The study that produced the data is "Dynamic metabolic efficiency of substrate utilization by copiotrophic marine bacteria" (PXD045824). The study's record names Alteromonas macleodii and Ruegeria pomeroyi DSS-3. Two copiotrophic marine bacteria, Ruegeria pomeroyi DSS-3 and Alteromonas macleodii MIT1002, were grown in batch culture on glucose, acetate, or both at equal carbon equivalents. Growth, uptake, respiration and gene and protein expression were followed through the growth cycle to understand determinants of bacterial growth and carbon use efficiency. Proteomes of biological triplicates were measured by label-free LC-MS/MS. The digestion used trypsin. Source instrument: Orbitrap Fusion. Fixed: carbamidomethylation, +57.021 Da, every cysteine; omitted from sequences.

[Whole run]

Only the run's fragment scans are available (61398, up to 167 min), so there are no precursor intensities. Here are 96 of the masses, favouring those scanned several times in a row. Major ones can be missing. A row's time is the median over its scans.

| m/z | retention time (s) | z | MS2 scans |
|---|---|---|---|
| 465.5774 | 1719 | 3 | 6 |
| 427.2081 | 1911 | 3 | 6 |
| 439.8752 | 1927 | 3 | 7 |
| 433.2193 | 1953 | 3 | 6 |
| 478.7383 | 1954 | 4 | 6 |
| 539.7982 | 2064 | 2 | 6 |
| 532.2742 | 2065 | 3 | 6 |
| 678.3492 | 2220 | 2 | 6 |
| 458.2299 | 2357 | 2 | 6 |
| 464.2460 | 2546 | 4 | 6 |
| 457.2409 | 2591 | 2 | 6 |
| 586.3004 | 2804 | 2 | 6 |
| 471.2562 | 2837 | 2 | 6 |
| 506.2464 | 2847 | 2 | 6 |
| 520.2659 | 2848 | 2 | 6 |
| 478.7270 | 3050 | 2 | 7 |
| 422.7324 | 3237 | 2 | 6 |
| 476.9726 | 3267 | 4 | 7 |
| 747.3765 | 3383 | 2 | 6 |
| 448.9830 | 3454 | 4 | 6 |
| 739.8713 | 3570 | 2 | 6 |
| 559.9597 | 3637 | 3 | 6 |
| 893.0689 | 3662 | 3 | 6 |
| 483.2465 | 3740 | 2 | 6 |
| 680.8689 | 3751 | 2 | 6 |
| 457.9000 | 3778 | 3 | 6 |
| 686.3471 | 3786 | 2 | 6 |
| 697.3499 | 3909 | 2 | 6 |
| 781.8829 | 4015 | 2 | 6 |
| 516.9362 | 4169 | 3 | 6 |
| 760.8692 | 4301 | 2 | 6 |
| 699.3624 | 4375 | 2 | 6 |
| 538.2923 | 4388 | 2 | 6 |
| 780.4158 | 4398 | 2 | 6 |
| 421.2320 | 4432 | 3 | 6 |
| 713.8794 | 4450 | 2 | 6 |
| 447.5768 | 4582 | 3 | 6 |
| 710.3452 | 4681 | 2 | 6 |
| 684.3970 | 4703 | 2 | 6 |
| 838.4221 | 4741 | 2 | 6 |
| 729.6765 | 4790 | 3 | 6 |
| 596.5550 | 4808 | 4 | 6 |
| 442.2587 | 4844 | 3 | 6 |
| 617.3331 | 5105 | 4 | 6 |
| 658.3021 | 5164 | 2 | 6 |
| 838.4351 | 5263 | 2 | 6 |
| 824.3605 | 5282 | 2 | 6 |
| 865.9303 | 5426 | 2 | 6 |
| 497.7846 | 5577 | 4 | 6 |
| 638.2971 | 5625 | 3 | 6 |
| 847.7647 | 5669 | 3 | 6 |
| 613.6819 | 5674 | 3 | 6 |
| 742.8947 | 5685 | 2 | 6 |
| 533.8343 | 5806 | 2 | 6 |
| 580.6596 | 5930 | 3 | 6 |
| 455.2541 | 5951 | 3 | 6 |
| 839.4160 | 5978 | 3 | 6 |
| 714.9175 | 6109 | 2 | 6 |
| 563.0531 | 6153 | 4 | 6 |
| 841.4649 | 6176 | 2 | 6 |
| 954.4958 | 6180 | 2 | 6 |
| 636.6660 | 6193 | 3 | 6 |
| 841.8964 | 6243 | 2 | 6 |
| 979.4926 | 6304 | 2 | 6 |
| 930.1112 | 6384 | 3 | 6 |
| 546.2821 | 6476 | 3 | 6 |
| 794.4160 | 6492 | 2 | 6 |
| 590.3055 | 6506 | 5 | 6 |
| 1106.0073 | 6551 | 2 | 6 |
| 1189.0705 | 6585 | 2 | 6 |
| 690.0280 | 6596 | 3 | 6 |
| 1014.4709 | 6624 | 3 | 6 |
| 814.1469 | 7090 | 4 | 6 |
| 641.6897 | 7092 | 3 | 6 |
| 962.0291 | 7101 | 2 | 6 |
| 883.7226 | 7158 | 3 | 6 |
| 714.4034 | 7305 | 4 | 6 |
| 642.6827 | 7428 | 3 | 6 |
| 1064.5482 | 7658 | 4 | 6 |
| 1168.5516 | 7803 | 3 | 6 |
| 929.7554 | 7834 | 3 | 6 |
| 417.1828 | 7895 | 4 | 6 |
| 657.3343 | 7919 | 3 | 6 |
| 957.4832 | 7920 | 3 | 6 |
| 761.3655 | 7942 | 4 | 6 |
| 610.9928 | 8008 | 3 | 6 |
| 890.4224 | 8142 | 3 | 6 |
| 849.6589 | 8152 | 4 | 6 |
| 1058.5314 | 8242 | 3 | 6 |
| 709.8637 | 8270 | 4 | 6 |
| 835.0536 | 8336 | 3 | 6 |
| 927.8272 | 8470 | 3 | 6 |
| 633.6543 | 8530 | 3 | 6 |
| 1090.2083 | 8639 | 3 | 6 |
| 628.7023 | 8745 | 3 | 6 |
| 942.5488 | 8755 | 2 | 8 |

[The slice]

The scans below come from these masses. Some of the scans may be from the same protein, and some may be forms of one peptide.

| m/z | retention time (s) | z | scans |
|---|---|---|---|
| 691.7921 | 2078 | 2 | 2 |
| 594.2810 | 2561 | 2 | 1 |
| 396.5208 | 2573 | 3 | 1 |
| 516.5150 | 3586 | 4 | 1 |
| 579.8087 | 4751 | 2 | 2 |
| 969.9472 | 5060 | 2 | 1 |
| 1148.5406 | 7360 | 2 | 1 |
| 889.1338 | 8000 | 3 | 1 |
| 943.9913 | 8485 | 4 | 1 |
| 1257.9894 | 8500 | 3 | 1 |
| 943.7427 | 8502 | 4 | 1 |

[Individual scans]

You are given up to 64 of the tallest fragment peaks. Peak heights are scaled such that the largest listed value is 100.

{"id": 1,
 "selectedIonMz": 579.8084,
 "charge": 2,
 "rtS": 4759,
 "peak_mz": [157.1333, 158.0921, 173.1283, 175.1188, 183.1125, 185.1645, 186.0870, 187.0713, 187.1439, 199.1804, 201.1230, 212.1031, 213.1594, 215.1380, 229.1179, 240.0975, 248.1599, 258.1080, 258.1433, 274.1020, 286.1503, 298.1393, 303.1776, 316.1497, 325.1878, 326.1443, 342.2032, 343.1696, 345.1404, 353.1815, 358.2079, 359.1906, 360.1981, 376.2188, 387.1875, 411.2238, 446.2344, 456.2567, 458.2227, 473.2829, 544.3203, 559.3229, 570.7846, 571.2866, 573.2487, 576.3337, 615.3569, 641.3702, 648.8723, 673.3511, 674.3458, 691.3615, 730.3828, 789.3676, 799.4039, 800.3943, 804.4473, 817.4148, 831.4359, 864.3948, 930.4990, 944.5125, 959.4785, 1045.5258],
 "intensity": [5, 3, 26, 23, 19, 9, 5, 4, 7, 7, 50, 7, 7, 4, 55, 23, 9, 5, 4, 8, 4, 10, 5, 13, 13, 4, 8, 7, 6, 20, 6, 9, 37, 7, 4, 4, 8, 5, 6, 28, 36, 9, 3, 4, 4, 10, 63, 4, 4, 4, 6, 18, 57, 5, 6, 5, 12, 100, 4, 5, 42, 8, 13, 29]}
Ranked matches: {"LDLSDAALGQR": "very high"}
From: Iron-sulfur cluster-binding protein (SPO1800, Q5LSG8)
Annotation:
- y1 +R, 175.1188
- y2 +Q, 303.1776
- y3 +G, 360.1981
- y4 +L, 473.2829
- y5 +A, 544.3203
- y6 +A, 615.3569
- y7 +D, 730.3828
- y8 +S, 817.4148
- y9 +L, 930.4990
- y10 +D, 1045.5258
- b2 +LD, 229.1179
- b3 +L, 342.2032
- y1-NH3, 158.0921
- y2-NH3, 286.1503
- y3-NH3, 343.1696
- y4-NH3, 456.2567
- y8-NH3, 800.3943
- b4-H2O, 411.2238
- a2, 201.1230
- internal GQ, 186.0870
- internal DA, 187.0713
- internal DAA, 258.1080
- internal SDA, 274.1020
- internal DLS-H2O, 298.1393
- internal DLS, 316.1497
- internal SDAA, 345.1404
- internal LSDA, 387.1875

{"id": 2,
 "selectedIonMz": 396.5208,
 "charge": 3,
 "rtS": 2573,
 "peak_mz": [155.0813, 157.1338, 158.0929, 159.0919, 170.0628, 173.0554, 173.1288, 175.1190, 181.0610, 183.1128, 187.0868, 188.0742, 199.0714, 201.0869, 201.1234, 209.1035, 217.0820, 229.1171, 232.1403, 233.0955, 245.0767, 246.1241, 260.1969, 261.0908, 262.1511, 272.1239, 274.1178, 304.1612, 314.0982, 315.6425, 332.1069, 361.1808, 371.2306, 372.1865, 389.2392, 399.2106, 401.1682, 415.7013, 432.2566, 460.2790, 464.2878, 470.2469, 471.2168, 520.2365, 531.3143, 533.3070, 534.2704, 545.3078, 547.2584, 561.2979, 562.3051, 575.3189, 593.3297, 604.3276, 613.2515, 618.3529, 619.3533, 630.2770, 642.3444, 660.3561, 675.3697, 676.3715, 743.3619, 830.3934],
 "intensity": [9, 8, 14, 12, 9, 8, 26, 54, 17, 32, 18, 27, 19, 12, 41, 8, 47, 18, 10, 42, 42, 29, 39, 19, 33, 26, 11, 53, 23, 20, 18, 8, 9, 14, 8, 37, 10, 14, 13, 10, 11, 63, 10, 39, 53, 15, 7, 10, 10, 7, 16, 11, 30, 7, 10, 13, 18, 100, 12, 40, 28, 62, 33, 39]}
Ranked matches: {"LDESLCAHSR": "very high"}
From: Iron-sulfur cluster-binding protein (SPO1800, Q5LSG8)
Annotation:
- y1 +R, 175.1190
- y2 +S, 262.1511
- y3 +H, 399.2106
- y4 +A, 470.2469
- y5 +C, 630.2770
- y5^2, 315.6425
- y6 +L, 743.3619
- y6^2, 372.1865
- y7 +S, 830.3934
- y7^2, 415.7013
- b2 +LD, 229.1171
- y1-NH3, 158.0929
- y5-NH3, 613.2515
- y8-H2O^2, 471.2168
- a2, 201.1234
- internal DES-H2O, 314.0982
- internal DES, 332.1069
Another precursor seems to contribute: MEAAELK/2 at m/z 396.20, with y2 260.1969, b2 261.0908, y3 389.2392, y4 460.2790, y5 531.3143, y6 660.3561

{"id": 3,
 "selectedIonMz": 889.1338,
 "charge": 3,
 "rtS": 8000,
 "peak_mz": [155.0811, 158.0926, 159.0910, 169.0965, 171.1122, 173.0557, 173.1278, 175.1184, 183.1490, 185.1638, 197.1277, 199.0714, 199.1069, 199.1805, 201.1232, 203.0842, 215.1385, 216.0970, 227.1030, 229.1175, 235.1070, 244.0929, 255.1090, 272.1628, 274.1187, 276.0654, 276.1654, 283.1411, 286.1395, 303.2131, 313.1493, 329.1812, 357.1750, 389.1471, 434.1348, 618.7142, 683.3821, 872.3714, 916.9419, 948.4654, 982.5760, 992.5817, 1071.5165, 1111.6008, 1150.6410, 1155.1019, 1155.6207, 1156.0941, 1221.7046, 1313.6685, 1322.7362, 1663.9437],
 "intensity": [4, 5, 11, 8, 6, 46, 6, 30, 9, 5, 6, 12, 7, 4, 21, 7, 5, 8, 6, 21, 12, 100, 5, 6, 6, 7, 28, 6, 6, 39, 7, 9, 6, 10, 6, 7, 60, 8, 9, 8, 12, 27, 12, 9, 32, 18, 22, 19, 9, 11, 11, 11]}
Ranked matches: {"DGAISACDIVIDLTAGTPLVPAPDKR": "high"}
From: Iron-sulfur cluster-binding protein (SPO1800, Q5LSG8)
Annotation:
- y1 +R, 175.1184
- y2 +K, 303.2131
- y6, 683.3821
- y9 +PLV, 992.5817
- y11 +GT, 1150.6410
- y12 +A, 1221.7046
- y13 +T, 1322.7362
- y16 +IDL, 1663.9437
- y21^2, 1111.6008
- y22^2 +S, 1155.1019
- b2 +DG, 173.0557
- b3 +A, 244.0929
- b4 +I, 357.1750
- y1-NH3, 158.0926
- a3, 216.0970
- a4, 329.1812
- internal PA, 169.0965
- internal TP-CO, 171.1122
- internal IS-CO, 173.1278
- internal VP, 197.1277
- internal TP, 199.1069
- internal IS, 201.1232
- internal LT, 215.1385
- internal DI, 229.1175
- internal CD, 276.0654
- internal CDI, 389.1471
- internal SACD, 434.1348

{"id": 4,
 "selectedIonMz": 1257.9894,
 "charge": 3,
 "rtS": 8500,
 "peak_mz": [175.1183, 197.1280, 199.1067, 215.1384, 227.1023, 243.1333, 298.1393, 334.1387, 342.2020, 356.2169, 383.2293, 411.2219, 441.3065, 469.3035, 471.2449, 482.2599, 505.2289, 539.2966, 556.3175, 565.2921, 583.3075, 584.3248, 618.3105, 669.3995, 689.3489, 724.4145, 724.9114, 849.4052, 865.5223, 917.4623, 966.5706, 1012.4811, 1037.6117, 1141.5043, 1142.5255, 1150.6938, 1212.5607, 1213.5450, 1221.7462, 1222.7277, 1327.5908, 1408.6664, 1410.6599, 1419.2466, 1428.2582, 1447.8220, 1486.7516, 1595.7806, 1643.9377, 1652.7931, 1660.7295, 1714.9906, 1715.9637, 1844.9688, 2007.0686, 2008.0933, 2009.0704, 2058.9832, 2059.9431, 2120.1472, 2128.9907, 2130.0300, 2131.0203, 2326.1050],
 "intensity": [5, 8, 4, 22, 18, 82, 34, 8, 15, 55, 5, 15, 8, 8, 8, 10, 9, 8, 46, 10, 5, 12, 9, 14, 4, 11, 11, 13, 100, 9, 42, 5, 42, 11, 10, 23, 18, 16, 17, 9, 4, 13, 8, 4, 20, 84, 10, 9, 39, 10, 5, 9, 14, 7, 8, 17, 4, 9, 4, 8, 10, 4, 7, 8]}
Ranked matches: {"LELLDFADPDALSDHLYEAPVPEALATPVLPLGNR": "very high"}
From: Iron-sulfur cluster-binding protein (SPO1800, Q5LSG8)
Annotation:
- y1 +R, 175.1183
- y5, 556.3175
- y6 +L, 669.3995
- y8 +PV, 865.5223
- y9 +T, 966.5706
- y10 +A, 1037.6117
- y11 +L, 1150.6938
- y12 +A, 1221.7462
- y14 +PE, 1447.8220
- y14^2, 724.4145
- y16 +PV, 1643.9377
- y17 +A, 1714.9906
- y19 +YE, 2007.0686
- y20 +L, 2120.1472
- y27^2, 1428.2582
- b2 +LE, 243.1333
- b3 +L, 356.2169
- b4 +L, 469.3035
- b5 +D, 584.3248
- b8 +FAD, 917.4623
- b15, 1652.7931
- b19, 2128.9907
- y5-NH3, 539.2966
- y27-H2O^2, 1419.2466
- a2, 215.1384
- a4, 441.3065
- internal PV, 197.1280
- internal TP, 199.1067
- internal PE, 227.1023
- internal EAP, 298.1393
- internal DFA, 334.1387
- internal LLD, 342.2020
- internal LATP, 383.2293
- internal PEAL, 411.2219
- internal ELLD, 471.2449
- internal PEALA, 482.2599
- internal PEALAT, 583.3075
- y14^2 isotope, 724.9114

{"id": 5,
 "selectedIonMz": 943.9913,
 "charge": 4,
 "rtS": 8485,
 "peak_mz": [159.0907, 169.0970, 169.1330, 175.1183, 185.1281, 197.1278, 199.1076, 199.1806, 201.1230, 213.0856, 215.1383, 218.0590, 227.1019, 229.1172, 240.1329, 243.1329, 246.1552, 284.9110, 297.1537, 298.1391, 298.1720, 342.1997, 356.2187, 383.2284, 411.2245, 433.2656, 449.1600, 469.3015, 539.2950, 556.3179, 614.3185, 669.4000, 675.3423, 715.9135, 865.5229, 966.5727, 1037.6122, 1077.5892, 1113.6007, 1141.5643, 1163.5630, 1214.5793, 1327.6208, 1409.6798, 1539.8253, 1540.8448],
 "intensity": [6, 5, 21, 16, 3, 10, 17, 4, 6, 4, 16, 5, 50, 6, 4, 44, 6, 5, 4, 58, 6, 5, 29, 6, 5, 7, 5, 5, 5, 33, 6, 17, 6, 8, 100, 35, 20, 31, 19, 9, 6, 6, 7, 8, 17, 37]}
Ranked matches: {"LELLDFADPDALSDHLYEAPVPEALATPVLPLGNR at M+1": "high"}
From: Iron-sulfur cluster-binding protein (SPO1800, Q5LSG8)
Annotation:
- y1 +R, 175.1183
- y5, 556.3179
- y6 +L, 669.4000
- y8 +PV, 865.5229
- y8^2, 433.2656
- y9 +T, 966.5727
- y10 +A, 1037.6122
- b2 +LE, 243.1329
- b3 +L, 356.2187
- b4 +L, 469.3015
- y5-NH3, 539.2950
- a2, 215.1383
- internal AP, 169.0970
- internal PV-CO, 169.1330
- internal AL, 185.1281
- internal PV, 197.1278
- internal TP, 199.1076
- internal LS, 201.1230
- internal DP, 213.0856
- internal PE, 227.1019
- internal LD, 229.1172
- internal EAP, 298.1391
- internal LLD, 342.1997
- internal LATP, 383.2284
- internal PEAL, 411.2245

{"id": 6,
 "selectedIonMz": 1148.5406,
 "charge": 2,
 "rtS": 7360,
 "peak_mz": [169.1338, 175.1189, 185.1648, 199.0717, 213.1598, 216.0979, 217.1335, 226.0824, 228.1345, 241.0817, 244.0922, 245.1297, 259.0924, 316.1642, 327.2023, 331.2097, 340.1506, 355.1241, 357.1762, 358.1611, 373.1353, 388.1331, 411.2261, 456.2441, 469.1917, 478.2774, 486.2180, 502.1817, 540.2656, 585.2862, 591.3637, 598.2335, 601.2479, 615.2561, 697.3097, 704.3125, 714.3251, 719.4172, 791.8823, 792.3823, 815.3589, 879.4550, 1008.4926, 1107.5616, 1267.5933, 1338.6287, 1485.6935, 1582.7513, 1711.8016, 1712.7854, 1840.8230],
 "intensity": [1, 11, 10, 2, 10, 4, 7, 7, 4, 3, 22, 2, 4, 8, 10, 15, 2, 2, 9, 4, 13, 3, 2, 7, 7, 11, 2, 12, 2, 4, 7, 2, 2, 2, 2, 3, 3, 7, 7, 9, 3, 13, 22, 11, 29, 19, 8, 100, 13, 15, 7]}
Ranked matches: {"VLNEEEPFACVECGALFGVR": "very high"}
From: Iron-sulfur cluster-binding protein (SPO1800, Q5LSG8)
Annotation:
- y1 +R, 175.1189
- y3 +GV, 331.2097
- y4 +F, 478.2774
- y5 +L, 591.3637
- y7 +GA, 719.4172
- y8 +C, 879.4550
- y9 +E, 1008.4926
- y10 +V, 1107.5616
- y11 +C, 1267.5933
- y12 +A, 1338.6287
- y13 +F, 1485.6935
- y14 +P, 1582.7513
- y14^2, 791.8823
- y15 +E, 1711.8016
- y16 +E, 1840.8230
- b2 +VL, 213.1598
- b3 +N, 327.2023
- b4 +E, 456.2441
- b5 +E, 585.2862
- b6 +E, 714.3251
- b6-NH3, 697.3097
- a2, 185.1648
- internal NE-CO, 216.0979
- internal PF-CO, 217.1335
- internal NE-H2O, 226.0824
- internal LN, 228.1345
- internal EE-H2O, 241.0817
- internal NE, 244.0922
- internal PF, 245.1297
- internal EE, 259.0924
- internal PFA, 316.1642
- internal NEE-H2O, 355.1241
- internal LNE, 357.1762
- internal NEE, 373.1353
- internal EEE, 388.1331
- internal LNEE, 486.2180
- internal NEEE, 502.1817
- y14^2 isotope, 792.3823

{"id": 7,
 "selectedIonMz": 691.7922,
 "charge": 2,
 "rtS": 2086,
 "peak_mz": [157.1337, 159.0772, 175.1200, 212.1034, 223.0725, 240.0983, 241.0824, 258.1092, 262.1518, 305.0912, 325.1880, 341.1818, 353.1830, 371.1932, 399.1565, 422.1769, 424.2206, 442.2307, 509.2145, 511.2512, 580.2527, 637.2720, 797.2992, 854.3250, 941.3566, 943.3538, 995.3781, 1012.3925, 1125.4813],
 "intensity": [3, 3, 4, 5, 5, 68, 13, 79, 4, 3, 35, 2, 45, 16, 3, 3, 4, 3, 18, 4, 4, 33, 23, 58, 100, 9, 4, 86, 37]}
Ranked matches: {"EQIASGCGASCSR": "very high"}
From: Iron-sulfur cluster-binding protein (SPO1800, Q5LSG8)
Annotation:
- y1 +R, 175.1200
- y2 +S, 262.1518
- y4 +SC, 509.2145
- y5 +A, 580.2527
- y6 +G, 637.2720
- y7 +C, 797.2992
- y7^2, 399.1565
- y8 +G, 854.3250
- y9 +S, 941.3566
- y10 +A, 1012.3925
- y11 +I, 1125.4813
- b2 +EQ, 258.1092
- b3 +I, 371.1932
- b4 +A, 442.2307
- y10-NH3, 995.3781
- b2-H2O, 240.0983
- b2-NH3, 241.0824
- b3-H2O, 353.1830
- b4-H2O, 424.2206
- b5-H2O, 511.2512
- internal AS, 159.0772
- internal SGC, 305.0912

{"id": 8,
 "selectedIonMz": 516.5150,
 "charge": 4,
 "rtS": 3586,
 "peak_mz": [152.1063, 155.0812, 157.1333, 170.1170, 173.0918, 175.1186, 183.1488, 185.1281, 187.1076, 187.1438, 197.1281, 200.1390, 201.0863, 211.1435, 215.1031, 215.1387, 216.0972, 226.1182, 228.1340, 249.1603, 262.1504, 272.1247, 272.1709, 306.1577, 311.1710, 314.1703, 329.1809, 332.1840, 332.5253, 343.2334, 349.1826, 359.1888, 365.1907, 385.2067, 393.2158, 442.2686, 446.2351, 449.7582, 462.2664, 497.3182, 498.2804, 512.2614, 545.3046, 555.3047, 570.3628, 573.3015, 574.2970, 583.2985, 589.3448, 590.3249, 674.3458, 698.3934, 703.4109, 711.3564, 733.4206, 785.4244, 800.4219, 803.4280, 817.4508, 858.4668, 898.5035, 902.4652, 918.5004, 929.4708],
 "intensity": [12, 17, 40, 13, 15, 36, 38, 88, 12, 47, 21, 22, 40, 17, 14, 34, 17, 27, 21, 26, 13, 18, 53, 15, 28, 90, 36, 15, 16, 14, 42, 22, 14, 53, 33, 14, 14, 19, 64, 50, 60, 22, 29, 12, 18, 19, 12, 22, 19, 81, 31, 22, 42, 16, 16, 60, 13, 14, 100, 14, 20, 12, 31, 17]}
Ranked matches: {"VGAHFAQENNPLSSNPKPR": "very high"}
From: Iron-sulfur cluster-binding protein (SPO1800, Q5LSG8)
Annotation:
- y1 +R, 175.1186
- y2 +P, 272.1709
- y4 +PK, 497.3182
- y4^2, 249.1603
- y6 +SN, 698.3934
- y7 +S, 785.4244
- y7^2, 393.2158
- y8 +L, 898.5035
- y8^2, 449.7582
- y9^2 +P, 498.2804
- y9^3, 332.5253
- y10^2 +N, 555.3047
- b3 +VGA, 228.1340
- b4 +H, 365.1907
- b5 +F, 512.2614
- b6 +A, 583.2985
- b7 +Q, 711.3564
- a3, 200.1390
- internal PLSS, 385.2067

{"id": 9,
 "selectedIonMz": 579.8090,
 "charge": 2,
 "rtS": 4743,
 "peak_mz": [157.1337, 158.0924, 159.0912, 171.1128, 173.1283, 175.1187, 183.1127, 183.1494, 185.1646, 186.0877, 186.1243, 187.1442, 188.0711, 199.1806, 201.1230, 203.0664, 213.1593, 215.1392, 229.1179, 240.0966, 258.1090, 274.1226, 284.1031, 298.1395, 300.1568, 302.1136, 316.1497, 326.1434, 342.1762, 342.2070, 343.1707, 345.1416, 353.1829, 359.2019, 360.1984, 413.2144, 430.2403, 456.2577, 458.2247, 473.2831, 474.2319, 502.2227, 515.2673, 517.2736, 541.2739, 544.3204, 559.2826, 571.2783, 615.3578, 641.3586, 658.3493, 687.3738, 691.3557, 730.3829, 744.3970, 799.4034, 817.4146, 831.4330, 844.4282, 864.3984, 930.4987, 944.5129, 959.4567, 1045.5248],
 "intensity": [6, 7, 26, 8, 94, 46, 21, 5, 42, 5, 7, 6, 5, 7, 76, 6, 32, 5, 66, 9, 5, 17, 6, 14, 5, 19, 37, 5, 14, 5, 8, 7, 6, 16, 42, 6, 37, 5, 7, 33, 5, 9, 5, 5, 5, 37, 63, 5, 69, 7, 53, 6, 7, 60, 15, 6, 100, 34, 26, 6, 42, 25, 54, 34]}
Same precursor as scan 1 and at about the same time. The peaks in common include that scan's y3, y4, y5, y6, y7, y8, y9 and y10.
Ranked matches: {"LDLSDAALGQR": "very high"}
From: Iron-sulfur cluster-binding protein (SPO1800, Q5LSG8)
Annotation:
- y1 +R, 175.1187
- y3 +GQ, 360.1984
- y4 +L, 473.2831
- y5 +A, 544.3204
- y6 +A, 615.3578
- y7 +D, 730.3829
- y8 +S, 817.4146
- y9 +L, 930.4987
- y10 +D, 1045.5248
- b2 +LD, 229.1179
- y1-NH3, 158.0924
- y3-NH3, 343.1707
- y4-NH3, 456.2577
- y8-H2O, 799.4034
- a2, 201.1230
- internal LG, 171.1128
- internal GQ, 186.0877
- internal SD, 203.0664
- internal DAA, 258.1090
- internal SDAA, 345.1416
Another precursor seems to contribute: SIDWVEAPSR/2 at m/z 580.29, with b3 316.1497, y3 359.2019, y4 430.2403, y5 559.2826, y6 658.3493, y7 844.4282, y8 959.4567

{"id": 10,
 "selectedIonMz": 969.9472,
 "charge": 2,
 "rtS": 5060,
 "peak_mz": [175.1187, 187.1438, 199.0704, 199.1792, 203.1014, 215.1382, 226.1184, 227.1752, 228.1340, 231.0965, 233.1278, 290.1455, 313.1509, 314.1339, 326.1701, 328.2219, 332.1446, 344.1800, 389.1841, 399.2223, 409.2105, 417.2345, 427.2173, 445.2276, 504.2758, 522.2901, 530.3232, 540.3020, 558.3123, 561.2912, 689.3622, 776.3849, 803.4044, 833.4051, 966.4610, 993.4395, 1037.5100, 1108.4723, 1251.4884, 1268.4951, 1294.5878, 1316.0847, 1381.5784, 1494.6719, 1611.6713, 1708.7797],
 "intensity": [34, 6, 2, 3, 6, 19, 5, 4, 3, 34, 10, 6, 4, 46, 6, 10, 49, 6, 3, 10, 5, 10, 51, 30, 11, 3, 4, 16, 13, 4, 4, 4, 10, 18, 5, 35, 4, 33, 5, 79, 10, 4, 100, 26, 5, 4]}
Ranked matches: {"TETLILCDCGGSQTLDR": "very high"}
From: Iron-sulfur cluster-binding protein (SPO1800, Q5LSG8)
Annotation:
- y1 +R, 175.1187
- y2 +D, 290.1455
- y4 +TL, 504.2758
- y7 +GSQ, 776.3849
- y8 +G, 833.4051
- y9 +C, 993.4395
- y10 +D, 1108.4723
- y11 +C, 1268.4951
- y12 +L, 1381.5784
- y13 +I, 1494.6719
- y15 +TL, 1708.7797
- b2 +TE, 231.0965
- b3 +T, 332.1446
- b4 +L, 445.2276
- b5 +I, 558.3123
- b3-H2O, 314.1339
- b4-H2O, 427.2173
- b5-H2O, 540.3020
- a2, 203.1014
- a4, 417.2345
- internal TL-CO, 187.1438
- internal LI-CO, 199.1792
- internal TL, 215.1382
- internal LI, 227.1752
- internal ETL-H2O, 326.1701
- internal TLI, 328.2219
- internal ETL, 344.1800

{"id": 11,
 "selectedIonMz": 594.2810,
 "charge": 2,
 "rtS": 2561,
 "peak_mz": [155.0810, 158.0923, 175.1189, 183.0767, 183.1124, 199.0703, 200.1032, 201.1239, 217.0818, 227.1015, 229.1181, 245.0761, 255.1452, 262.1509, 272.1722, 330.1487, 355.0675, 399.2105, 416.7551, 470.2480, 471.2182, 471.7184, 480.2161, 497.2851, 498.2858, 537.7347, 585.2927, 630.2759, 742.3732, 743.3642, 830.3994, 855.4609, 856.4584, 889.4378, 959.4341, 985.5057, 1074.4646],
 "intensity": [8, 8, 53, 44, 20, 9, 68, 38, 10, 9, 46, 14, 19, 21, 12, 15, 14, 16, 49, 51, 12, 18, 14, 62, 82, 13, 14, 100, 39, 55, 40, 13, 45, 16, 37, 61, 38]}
Same neutral mass as scan 2, at another charge and at about the same time. Shared peaks include that scan's b2, y1, y2, y3, y4, y5, y6 and y7.
Ranked matches: {"LDESLCAHSR": "high"}
From: Iron-sulfur cluster-binding protein (SPO1800, Q5LSG8)
Annotation:
- y1 +R, 175.1189
- y2 +S, 262.1509
- y3 +H, 399.2105
- y4 +A, 470.2480
- y5 +C, 630.2759
- y6 +L, 743.3642
- y7 +S, 830.3994
- y8 +E, 959.4341
- y8^2, 480.2161
- y9 +D, 1074.4646
- y9^2, 537.7347
- b2 +LD, 229.1181
- y1-NH3, 158.0923
- y8-H2O^2, 471.2182
- a2, 201.1239
- internal ES-H2O, 199.0703
- internal ES, 217.0818
- internal DE, 245.0761

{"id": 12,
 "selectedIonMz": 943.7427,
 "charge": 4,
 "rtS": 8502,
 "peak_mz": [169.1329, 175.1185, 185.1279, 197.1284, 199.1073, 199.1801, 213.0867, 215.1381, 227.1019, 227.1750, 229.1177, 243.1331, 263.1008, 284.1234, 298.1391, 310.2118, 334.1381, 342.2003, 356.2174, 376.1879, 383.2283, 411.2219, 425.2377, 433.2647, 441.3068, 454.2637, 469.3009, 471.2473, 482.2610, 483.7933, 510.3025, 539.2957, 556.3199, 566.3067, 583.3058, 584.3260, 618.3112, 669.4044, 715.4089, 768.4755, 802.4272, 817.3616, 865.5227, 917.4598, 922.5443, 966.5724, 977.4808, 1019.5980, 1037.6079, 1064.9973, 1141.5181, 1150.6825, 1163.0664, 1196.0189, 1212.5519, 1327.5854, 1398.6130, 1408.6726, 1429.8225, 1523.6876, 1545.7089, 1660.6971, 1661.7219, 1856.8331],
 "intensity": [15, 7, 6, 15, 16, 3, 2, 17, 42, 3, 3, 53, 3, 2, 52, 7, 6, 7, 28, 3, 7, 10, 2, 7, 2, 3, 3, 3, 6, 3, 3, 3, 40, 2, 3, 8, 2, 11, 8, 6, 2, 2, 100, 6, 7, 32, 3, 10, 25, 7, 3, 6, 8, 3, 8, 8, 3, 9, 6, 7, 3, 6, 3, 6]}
The same neutral mass as scan 4, at another charge and at about the same time. The peaks in common include that scan's b8, y1, y5, y6, y8, y9, y10 and y11.
Ranked matches: {"LELLDFADPDALSDHLYEAPVPEALATPVLPLGNR": "high"}
From: Iron-sulfur cluster-binding protein (SPO1800, Q5LSG8)
Annotation:
- y1 +R, 175.1185
- y5, 556.3199
- y6 +L, 669.4044
- y7 +V, 768.4755
- y8 +P, 865.5227
- y8^2, 433.2647
- y9 +T, 966.5724
- y9^2, 483.7933
- y10 +A, 1037.6079
- y11 +L, 1150.6825
- b2 +LE, 243.1331
- b3 +L, 356.2174
- b4 +L, 469.3009
- b5 +D, 584.3260
- b7 +FA, 802.4272
- b8 +D, 917.4598
- b19^2, 1064.9973
- b21^2 +PV, 1163.0664
- y5-NH3, 539.2957
- y10-H2O, 1019.5980
- y10-H2O^2, 510.3025
- y14-H2O, 1429.8225
- y14-H2O^2, 715.4089
- a2, 215.1381
- a4, 441.3068
- internal PV-CO, 169.1329
- internal AL, 185.1279
- internal PV, 197.1284
- internal TP, 199.1073
- internal LL-CO, 199.1801
- internal DP, 213.0867
- internal PE, 227.1019
- internal LL, 227.1750
- internal LD, 229.1177
- internal DF, 263.1008
- internal ADP, 284.1234
- internal EAP, 298.1391
- internal PVL, 310.2118
- internal DFA, 334.1381
- internal LLD, 342.2003
- internal LDF, 376.1879
- internal LATP, 383.2283
- internal PEAL, 411.2219
- internal ELLD, 471.2473
- internal PEALA, 482.2610
- internal PEALAT, 583.3058

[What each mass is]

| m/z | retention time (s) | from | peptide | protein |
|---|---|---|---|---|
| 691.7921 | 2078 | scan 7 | EQIASGCGASCSR | Iron-sulfur cluster-binding protein (Q5LSG8) |
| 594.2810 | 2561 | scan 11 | LDESLCAHSR | Iron-sulfur cluster-binding protein (Q5LSG8) |
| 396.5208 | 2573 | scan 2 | LDESLCAHSR | Iron-sulfur cluster-binding protein (Q5LSG8) |
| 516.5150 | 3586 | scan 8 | VGAHFAQENNPLSSNPKPR | Iron-sulfur cluster-binding protein (Q5LSG8) |
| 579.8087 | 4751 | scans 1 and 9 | LDLSDAALGQR | Iron-sulfur cluster-binding protein (Q5LSG8) |
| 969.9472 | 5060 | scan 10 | TETLILCDCGGSQTLDR | Iron-sulfur cluster-binding protein (Q5LSG8) |
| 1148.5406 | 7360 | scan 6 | VLNEEEPFACVECGALFGVR | Iron-sulfur cluster-binding protein (Q5LSG8) |
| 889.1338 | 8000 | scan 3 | DGAISACDIVIDLTAGTPLVPAPDKR | Iron-sulfur cluster-binding protein (Q5LSG8) |
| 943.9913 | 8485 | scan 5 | LELLDFADPDALSDHLYEAPVPEALATPVLPLGNR at M+1 | Iron-sulfur cluster-binding protein (Q5LSG8) |
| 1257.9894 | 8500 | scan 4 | LELLDFADPDALSDHLYEAPVPEALATPVLPLGNR | Iron-sulfur cluster-binding protein (Q5LSG8) |
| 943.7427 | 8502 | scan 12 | LELLDFADPDALSDHLYEAPVPEALATPVLPLGNR | Iron-sulfur cluster-binding protein (Q5LSG8) |

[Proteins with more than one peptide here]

- Scans 1, 2, 3, 4, 5, 6, 7, 8, 9, 10, 11 and 12: 8 peptides of Iron-sulfur cluster-binding protein (SPO1800, Q5LSG8). These scans cover residues 2-31, 202-227, 263-272, 431-465, 553-583 and 617-635 of its 649 residues.